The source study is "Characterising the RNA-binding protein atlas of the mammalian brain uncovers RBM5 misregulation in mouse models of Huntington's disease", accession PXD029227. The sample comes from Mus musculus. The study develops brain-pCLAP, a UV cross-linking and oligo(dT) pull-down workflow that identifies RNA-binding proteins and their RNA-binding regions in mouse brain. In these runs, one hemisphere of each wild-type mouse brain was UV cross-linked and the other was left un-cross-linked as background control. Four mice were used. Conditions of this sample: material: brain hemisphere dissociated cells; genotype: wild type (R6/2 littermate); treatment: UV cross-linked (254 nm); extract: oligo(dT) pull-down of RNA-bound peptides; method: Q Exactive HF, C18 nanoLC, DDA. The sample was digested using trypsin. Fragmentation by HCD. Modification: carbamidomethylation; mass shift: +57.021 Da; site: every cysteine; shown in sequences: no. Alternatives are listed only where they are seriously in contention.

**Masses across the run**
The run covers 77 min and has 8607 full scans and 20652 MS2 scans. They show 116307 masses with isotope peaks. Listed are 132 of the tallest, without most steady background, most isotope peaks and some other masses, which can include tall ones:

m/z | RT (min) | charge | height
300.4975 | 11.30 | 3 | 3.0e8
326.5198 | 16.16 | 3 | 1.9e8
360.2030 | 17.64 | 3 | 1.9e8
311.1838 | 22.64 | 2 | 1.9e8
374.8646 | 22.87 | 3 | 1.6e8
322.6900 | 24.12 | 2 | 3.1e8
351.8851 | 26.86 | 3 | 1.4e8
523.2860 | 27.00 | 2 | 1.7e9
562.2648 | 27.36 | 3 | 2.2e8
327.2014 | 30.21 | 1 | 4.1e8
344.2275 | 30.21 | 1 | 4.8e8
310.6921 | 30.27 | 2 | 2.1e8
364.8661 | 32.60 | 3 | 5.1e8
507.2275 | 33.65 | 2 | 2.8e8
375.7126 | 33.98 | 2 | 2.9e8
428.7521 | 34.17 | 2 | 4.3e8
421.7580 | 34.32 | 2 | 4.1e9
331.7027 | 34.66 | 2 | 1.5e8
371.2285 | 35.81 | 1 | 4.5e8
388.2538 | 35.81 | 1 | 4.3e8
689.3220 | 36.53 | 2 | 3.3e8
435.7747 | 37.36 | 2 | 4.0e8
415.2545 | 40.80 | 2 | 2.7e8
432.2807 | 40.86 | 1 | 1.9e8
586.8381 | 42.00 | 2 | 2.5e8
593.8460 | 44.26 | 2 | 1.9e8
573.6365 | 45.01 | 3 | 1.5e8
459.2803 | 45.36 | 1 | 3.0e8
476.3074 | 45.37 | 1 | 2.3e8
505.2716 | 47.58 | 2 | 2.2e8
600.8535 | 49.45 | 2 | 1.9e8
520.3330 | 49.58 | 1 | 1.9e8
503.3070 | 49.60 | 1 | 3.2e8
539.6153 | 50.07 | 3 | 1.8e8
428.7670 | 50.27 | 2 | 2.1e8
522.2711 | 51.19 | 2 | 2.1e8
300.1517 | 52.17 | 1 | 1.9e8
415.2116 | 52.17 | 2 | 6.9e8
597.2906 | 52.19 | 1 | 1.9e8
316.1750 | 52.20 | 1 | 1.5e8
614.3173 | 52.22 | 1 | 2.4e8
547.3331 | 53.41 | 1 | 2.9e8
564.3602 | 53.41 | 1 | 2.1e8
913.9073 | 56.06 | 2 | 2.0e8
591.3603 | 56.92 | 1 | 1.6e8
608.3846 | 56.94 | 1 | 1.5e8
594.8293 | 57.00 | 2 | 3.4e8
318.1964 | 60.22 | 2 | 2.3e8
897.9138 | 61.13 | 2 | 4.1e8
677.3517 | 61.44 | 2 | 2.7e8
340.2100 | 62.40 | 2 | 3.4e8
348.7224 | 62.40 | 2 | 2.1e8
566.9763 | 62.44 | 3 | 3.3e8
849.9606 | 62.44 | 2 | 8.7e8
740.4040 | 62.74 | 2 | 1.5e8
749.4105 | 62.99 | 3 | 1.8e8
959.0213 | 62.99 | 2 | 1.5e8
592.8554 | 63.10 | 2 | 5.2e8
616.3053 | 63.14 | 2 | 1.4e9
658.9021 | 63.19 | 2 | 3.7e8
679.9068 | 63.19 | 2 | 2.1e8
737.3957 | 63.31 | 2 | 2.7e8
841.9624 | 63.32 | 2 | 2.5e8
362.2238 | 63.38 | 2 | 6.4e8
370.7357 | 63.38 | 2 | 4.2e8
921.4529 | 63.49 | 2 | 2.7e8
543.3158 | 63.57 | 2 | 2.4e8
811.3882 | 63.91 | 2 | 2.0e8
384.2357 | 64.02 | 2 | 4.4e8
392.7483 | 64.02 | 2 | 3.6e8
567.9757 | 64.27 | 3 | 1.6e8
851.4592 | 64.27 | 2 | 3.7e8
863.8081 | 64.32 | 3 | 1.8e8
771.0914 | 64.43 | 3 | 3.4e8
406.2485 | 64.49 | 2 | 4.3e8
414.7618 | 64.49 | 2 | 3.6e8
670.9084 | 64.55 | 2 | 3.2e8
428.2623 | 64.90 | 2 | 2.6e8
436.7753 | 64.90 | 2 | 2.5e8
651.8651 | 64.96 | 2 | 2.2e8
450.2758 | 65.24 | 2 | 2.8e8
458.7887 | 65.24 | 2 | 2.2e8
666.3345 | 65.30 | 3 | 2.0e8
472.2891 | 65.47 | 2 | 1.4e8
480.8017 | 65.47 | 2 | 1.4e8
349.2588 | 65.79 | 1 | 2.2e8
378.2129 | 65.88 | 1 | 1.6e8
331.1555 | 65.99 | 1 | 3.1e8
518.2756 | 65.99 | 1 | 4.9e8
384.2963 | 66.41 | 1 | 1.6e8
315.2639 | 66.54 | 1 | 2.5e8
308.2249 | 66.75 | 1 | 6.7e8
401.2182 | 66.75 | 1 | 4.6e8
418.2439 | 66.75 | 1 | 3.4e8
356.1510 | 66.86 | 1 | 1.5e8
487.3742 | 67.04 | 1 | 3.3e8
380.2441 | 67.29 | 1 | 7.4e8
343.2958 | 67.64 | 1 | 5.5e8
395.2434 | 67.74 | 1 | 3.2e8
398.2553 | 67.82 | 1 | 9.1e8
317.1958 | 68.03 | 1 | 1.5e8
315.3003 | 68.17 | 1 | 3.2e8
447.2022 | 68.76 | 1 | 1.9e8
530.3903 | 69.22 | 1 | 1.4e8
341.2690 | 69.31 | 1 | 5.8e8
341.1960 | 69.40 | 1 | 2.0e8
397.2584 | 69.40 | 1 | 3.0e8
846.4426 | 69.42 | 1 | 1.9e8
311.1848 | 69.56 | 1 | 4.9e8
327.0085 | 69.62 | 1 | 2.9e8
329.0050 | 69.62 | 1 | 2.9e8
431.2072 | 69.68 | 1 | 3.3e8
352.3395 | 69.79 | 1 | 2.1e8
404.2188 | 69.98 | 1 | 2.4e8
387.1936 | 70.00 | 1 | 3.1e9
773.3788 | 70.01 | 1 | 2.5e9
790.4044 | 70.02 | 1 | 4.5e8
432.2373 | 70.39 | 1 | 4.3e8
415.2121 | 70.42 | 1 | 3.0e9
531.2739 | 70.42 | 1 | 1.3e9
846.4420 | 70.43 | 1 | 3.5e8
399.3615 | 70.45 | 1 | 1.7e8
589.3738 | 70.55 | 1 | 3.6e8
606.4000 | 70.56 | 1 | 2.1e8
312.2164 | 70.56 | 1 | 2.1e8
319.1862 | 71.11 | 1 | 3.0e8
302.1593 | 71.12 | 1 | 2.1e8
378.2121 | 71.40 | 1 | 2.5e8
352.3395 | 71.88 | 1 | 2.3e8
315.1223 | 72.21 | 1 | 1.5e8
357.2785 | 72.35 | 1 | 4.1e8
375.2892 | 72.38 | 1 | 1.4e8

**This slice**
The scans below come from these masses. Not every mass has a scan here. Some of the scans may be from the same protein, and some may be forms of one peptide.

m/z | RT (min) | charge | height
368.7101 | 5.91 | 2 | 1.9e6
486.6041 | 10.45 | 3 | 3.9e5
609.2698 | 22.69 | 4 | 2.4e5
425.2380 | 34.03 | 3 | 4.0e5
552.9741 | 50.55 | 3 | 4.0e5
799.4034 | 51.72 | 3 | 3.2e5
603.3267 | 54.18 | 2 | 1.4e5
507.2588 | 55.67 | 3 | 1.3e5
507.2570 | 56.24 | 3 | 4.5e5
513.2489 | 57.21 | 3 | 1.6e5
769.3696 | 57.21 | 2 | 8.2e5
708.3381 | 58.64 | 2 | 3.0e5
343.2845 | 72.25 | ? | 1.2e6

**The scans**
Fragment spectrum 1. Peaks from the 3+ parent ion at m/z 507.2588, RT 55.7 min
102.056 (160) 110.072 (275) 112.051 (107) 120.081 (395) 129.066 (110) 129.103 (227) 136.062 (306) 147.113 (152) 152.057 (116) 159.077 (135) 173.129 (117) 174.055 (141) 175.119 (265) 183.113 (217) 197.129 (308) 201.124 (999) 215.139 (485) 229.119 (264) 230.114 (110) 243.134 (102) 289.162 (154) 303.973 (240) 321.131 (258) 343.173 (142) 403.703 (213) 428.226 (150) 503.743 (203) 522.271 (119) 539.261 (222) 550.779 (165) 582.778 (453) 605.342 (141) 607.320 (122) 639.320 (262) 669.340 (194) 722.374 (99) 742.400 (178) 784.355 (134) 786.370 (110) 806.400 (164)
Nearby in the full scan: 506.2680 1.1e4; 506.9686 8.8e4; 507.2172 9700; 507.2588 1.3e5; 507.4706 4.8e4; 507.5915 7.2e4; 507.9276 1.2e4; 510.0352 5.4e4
Peptide call: EILSAAEHFSM(ox)IR (confidence 70%); or EIISAAEHFSM(ox)IR (confidence 30%)
Ion assignments (first sequence): y1 175.12 | y4 522.27 | y5 669.34 | y6 806.40 | y6²⁺ 403.70 | y8²⁺ 503.74 | y9²⁺ 539.26 | y10²⁺ 582.78 | y11²⁺ 639.32 | b2 243.13 | y5-CH4SO 605.34 | y6-CH4SO 742.40 | y10-CH4SO²⁺ 550.78 | y11-CH4SO²⁺ 607.32 | a1 102.06 | a2 215.14 | SA internal 159.08 | LS-CO internal 173.13 | LS-H2O internal 183.11 | LS internal 201.12 | SAA internal 230.11 | immonium H 110.07 | immonium F 120.08

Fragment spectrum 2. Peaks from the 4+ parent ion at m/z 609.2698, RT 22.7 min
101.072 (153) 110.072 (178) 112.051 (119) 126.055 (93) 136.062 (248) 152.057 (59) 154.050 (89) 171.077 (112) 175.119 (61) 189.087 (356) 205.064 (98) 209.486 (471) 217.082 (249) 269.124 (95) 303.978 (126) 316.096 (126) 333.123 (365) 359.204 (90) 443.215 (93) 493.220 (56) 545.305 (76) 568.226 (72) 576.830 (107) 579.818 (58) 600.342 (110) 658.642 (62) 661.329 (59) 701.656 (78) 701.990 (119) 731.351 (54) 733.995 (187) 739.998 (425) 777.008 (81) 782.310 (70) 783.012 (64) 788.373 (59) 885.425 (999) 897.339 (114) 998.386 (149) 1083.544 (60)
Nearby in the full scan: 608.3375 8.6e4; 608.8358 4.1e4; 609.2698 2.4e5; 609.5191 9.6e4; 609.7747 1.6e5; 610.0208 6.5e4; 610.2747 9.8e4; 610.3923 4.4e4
Peptide call: SEDENTRPVAISHTDSSDASCR (confidence 90%)
Ion assignments: y1 175.12 | y4 493.22 | y7 782.31 | y8 897.34 | y9 998.39 | y10²⁺ 568.23 | y18³⁺ 658.64 | y19³⁺ 701.66 | y20³⁺ 740.00 | y21³⁺ 783.01 | b2 217.08 | a2 189.09 | immonium H 110.07 | y19³⁺ M+1 701.99

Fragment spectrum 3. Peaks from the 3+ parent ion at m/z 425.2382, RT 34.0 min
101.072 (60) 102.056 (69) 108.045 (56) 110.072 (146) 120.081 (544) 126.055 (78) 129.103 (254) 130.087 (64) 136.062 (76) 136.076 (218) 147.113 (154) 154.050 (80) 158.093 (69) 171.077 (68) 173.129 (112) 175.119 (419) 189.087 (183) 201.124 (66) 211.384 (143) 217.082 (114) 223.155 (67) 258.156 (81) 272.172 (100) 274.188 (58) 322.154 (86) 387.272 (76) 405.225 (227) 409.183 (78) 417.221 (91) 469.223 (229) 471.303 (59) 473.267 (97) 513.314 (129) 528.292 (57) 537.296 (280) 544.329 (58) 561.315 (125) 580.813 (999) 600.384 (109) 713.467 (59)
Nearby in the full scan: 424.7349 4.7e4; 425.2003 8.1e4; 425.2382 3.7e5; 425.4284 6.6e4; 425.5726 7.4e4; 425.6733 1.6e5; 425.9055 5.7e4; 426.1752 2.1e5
Peptide call: LSQFREPLQR (confidence 99%)
Ion assignments: y1 175.12 | y4 513.31 | y7²⁺ 473.27 | y8²⁺ 537.30 | y9²⁺ 580.81 | b2 201.12 | y1-NH3 158.09 | y8-H2O²⁺ 528.29 | a2 173.13 | immonium Q 101.07 | immonium E 102.06 | immonium F 120.08

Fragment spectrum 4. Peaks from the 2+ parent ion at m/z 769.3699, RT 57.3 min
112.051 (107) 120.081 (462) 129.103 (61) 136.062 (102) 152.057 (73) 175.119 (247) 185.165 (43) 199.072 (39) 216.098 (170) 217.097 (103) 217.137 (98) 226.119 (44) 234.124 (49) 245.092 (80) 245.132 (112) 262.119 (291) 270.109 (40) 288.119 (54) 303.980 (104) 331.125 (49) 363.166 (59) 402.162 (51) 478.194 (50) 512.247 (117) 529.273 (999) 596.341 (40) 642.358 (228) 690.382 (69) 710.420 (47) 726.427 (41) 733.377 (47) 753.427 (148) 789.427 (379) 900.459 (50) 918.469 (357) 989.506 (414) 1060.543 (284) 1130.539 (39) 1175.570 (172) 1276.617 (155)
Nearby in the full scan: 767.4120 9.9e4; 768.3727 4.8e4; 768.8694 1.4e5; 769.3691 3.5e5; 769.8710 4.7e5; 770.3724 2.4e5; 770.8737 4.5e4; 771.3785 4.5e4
Peptide call: FNTDAAEFIPQER (confidence 99%)
Ion assignments: y1 175.12 | y4 529.27 | y5 642.36 | y6 789.43 | y7 918.47 | y8 989.51 | y9 1060.54 | y10 1175.57 | y11 1276.62 | b2 262.12 | b3 363.17 | b4 478.19 | y4-NH3 512.25 | y7-H2O 900.46 | b2-NH3 245.09 | a2 234.12 | NT internal 216.10 | PQ internal 226.12 | TDA-H2O internal 270.11 | TDA internal 288.12 | NTD internal 331.13 | NTDA internal 402.16 | immonium F 120.08

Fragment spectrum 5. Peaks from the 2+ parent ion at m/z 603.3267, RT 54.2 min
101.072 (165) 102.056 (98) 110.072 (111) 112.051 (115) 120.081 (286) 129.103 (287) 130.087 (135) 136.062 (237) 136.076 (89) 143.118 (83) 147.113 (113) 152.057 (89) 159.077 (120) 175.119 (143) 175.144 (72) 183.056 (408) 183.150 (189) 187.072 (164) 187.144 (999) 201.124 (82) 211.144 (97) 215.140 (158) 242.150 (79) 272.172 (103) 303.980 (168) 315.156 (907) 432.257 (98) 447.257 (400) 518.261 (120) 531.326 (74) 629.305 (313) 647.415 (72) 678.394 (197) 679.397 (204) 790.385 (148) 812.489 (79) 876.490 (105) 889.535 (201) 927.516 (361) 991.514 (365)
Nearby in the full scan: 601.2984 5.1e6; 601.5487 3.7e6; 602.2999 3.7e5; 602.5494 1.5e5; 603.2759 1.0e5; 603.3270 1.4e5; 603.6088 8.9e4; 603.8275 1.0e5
Peptide call: GEEPIFVVTGR picked at isotope +2 (confidence 85%)
Ion assignments: y1 175.12 | y4 432.26 | y5 531.33 | y6 678.39 | b2 187.07 | a2 159.08 | immonium E 102.06 | immonium F 120.08 | y6 M+1 679.40

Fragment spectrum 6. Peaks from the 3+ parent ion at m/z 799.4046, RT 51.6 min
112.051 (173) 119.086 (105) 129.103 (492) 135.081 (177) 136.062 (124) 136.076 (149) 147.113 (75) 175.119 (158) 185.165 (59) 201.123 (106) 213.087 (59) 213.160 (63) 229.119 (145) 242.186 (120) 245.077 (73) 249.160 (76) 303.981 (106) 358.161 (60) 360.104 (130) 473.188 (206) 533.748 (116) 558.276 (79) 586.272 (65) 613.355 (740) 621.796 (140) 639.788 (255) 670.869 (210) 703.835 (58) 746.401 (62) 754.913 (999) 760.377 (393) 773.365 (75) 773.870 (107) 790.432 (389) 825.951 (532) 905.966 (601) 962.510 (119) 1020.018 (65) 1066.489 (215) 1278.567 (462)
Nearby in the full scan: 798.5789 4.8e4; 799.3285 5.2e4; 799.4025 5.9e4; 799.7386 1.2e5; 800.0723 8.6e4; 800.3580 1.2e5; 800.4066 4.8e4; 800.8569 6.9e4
Peptide call: LDEDLCAAPAN(deam)GGSVSRPPVTLR (confidence 90%)
Ion assignments: y1 175.12 | y12²⁺ 613.36 | y13²⁺ 670.87 | y15²⁺ 754.91 | y16²⁺ 790.43 | y17²⁺ 825.95 | y18²⁺ 905.97 | y19²⁺ 962.51 | y20²⁺ 1020.02 | b2 229.12 | b3 358.16 | b4 473.19 | b5 586.27 | y15-NH3²⁺ 746.40 | a2 201.12 | a5 558.28 | DE internal 245.08 | DED internal 360.10

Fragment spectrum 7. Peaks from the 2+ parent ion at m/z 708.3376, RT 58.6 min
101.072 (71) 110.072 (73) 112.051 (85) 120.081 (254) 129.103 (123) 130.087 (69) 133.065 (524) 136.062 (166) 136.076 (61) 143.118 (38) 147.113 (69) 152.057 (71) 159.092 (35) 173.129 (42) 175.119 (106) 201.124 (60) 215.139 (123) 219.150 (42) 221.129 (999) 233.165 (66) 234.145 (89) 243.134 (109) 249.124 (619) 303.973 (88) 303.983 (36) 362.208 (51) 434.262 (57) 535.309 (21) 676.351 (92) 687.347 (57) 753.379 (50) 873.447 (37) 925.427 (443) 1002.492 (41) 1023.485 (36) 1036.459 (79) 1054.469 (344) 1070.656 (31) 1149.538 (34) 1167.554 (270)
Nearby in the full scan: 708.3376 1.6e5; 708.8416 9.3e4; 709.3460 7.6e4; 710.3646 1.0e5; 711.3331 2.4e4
Peptide call: TFLEGDW(diox)TSLSK (confidence 90%)
Ion assignments: y1 147.11 | y2 234.15 | y4 434.26 | y5 535.31 | y6 753.38 | y8 925.43 | y9 1054.47 | y10 1167.55 | b2 249.12 | b3 362.21 | y1-H2O 129.10 | y1-NH3 130.09 | y9-H2O 1036.46 | y10-H2O 1149.54 | a2 221.13 | SL-CO internal 173.13 | SL internal 201.12 | LE-CO internal 215.14 | LE internal 243.13 | immonium F 120.08 | immonium W 159.09

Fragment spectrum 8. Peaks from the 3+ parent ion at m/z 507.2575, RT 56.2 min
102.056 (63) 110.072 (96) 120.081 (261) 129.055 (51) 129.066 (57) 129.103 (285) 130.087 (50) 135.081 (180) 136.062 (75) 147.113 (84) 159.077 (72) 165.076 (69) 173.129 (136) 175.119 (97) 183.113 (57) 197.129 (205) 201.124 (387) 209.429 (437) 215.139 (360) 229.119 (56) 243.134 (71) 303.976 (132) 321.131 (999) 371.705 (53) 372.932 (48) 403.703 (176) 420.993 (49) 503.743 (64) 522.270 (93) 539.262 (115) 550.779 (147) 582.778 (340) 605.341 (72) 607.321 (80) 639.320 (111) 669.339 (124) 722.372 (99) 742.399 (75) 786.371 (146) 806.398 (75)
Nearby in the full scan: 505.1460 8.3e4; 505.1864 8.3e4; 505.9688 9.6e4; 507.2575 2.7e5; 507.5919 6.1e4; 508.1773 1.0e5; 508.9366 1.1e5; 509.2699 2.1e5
Peptide call: EILSAAEHFSM(ox)IR (confidence 70%); or EIISAAEHFSM(ox)IR (confidence 30%)
Ion assignments (first sequence): y1 175.12 | y4 522.27 | y5 669.34 | y6 806.40 | y6²⁺ 403.70 | y8²⁺ 503.74 | y9²⁺ 539.26 | y10²⁺ 582.78 | y11²⁺ 639.32 | b2 243.13 | y5-CH4SO 605.34 | y6-CH4SO 742.40 | y6-CH4SO²⁺ 371.71 | y10-CH4SO²⁺ 550.78 | y11-CH4SO²⁺ 607.32 | a1 102.06 | a2 215.14 | immonium H 110.07 | immonium F 120.08

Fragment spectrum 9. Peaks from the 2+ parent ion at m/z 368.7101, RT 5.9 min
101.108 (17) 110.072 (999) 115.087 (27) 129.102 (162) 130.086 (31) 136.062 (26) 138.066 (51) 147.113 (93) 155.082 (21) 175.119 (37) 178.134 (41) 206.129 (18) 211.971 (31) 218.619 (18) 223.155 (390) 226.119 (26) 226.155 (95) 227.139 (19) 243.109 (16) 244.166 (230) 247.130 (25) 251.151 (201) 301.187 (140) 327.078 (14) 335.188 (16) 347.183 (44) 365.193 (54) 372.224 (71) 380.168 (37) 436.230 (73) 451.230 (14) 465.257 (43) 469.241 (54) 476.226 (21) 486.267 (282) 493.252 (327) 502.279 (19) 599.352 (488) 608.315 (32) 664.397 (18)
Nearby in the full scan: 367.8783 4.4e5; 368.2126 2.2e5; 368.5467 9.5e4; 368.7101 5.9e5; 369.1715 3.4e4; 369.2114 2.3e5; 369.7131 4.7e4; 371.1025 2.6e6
Peptide call: HINAGPK (confidence 99%)
Ion assignments: y1 147.11 | y2 244.17 | y3 301.19 | y4 372.22 | y5 486.27 | y6 599.35 | b2 251.15 | b3 365.19 | b4 436.23 | b4²⁺ 218.62 | b5 493.25 | b5²⁺ 247.13 | y1-H2O 129.10 | y1-NH3 130.09 | y2-H2O 226.16 | y2-NH3 227.14 | y5-NH3 469.24 | b3-H2O 347.18 | b5-NH3 476.23 | a2 223.16 | a5 465.26 | GP internal 155.08 | AGP internal 226.12 | NAG internal 243.11 | immonium K 101.11 | immonium H 110.07

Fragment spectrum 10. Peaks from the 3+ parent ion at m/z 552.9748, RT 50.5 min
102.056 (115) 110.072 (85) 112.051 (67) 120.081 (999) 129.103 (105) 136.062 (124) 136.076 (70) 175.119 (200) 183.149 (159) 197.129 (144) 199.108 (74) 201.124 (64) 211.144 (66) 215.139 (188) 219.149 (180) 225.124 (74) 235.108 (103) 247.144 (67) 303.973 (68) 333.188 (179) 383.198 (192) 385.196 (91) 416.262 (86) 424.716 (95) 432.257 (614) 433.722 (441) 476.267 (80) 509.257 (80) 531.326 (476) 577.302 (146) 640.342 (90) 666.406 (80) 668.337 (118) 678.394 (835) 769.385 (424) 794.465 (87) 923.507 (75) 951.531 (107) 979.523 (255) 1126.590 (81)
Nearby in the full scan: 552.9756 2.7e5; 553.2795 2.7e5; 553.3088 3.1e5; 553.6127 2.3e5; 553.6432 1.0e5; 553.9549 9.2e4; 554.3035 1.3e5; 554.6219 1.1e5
Peptide call: TPVRGEEPIFVVTGR (confidence 99%)
Ion assignments: y1 175.12 | y3 333.19 | y4 432.26 | y5 531.33 | y6 678.39 | b2 199.11 | b6 640.34 | b7 769.39 | b7²⁺ 385.20 | b8²⁺ 433.72 | b9 979.52 | b10 1126.59 | b8-H2O²⁺ 424.72 | a9 951.53 | PI-CO internal 183.15 | PV internal 197.13 | VT internal 201.12 | PI internal 211.14 | FV-CO internal 219.15 | FV internal 247.14 | PVRGEE internal 668.34 | immonium E 102.06 | immonium F 120.08
Likely also present: ELDFTEEQIHQIR, 3+, precursor 553.28. Ions: y3 416.26 | y5 666.41 | y6 794.47 | y7 923.51

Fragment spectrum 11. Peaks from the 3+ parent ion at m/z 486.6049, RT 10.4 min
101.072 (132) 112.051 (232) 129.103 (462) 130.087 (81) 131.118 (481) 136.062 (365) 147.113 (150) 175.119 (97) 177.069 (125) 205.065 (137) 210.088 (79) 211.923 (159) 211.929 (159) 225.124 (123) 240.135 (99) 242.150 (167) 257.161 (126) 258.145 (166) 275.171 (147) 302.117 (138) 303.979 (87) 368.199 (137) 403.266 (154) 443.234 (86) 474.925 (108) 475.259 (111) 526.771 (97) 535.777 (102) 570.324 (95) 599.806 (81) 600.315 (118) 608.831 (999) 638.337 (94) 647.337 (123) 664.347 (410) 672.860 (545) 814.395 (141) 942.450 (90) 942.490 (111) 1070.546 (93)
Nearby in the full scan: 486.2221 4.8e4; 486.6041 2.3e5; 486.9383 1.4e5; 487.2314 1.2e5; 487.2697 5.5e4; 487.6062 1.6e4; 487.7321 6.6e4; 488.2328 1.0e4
Peptide call: LQGK(me3)INDEDKQK (confidence 80%)
Ion assignments: y1 147.11 | y2 275.17 | y3 403.27 | y5 647.34 | y10²⁺ 608.83 | y11²⁺ 672.86 | b2 242.15 | y1-H2O 129.10 | y1-NH3 130.09 | y2-H2O 257.16 | y2-NH3 258.15 | y10-NH3²⁺ 600.32 | y11-NH3²⁺ 664.35 | b2-NH3 225.12 | immonium Q 101.07

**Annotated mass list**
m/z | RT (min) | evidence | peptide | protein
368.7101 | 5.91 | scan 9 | HINAGPK | Nfx1
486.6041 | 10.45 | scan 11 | LQGK(me3)INDEDKQK (uncertain) | Hspa8, if the peptide is right
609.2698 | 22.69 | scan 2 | SEDENTRPVAISHTDSSDASCR | Nfx1
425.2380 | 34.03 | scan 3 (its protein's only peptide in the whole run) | LSQFREPLQR | Mars2 (rests on one peptide)
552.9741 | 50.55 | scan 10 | TPVRGEEPIFVVTGR | Mex3c
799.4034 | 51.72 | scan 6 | LDEDLCAAPAN(deam)GGSVSRPPVTLR | Pcbp4
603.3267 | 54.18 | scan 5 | GEEPIFVVTGR picked at isotope +2 | Mex3c
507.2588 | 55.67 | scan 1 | EILSAAEHFSM(ox)IR (I or L uncertain) | Mex3c (or a close relative)
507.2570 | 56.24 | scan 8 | EILSAAEHFSM(ox)IR (I or L uncertain) | Mex3c (or a close relative)
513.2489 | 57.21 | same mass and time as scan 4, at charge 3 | FNTDAAEFIPQER | Nfx1
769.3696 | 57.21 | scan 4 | FNTDAAEFIPQER | Nfx1
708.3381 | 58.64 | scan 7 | TFLEGDW(diox)TSLSK | Rbm15b
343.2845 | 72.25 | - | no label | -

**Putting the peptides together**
- Scans 1, 5, 8 and 10: 3 peptides of RNA-binding E3 ubiquitin-protein ligase MEX3C (Mex3c, Q05A36). These scans cover residues 261-275 and 285-297 of its 652 residues. 1 of the peptides could also come from a close relative.
- Scans 2, 4 and 9: 3 peptides of Transcriptional repressor NF-X1 (Nfx1, B1AY10). These scans cover residues 13-25, 197-218 and 263-269 of its 1114 residues.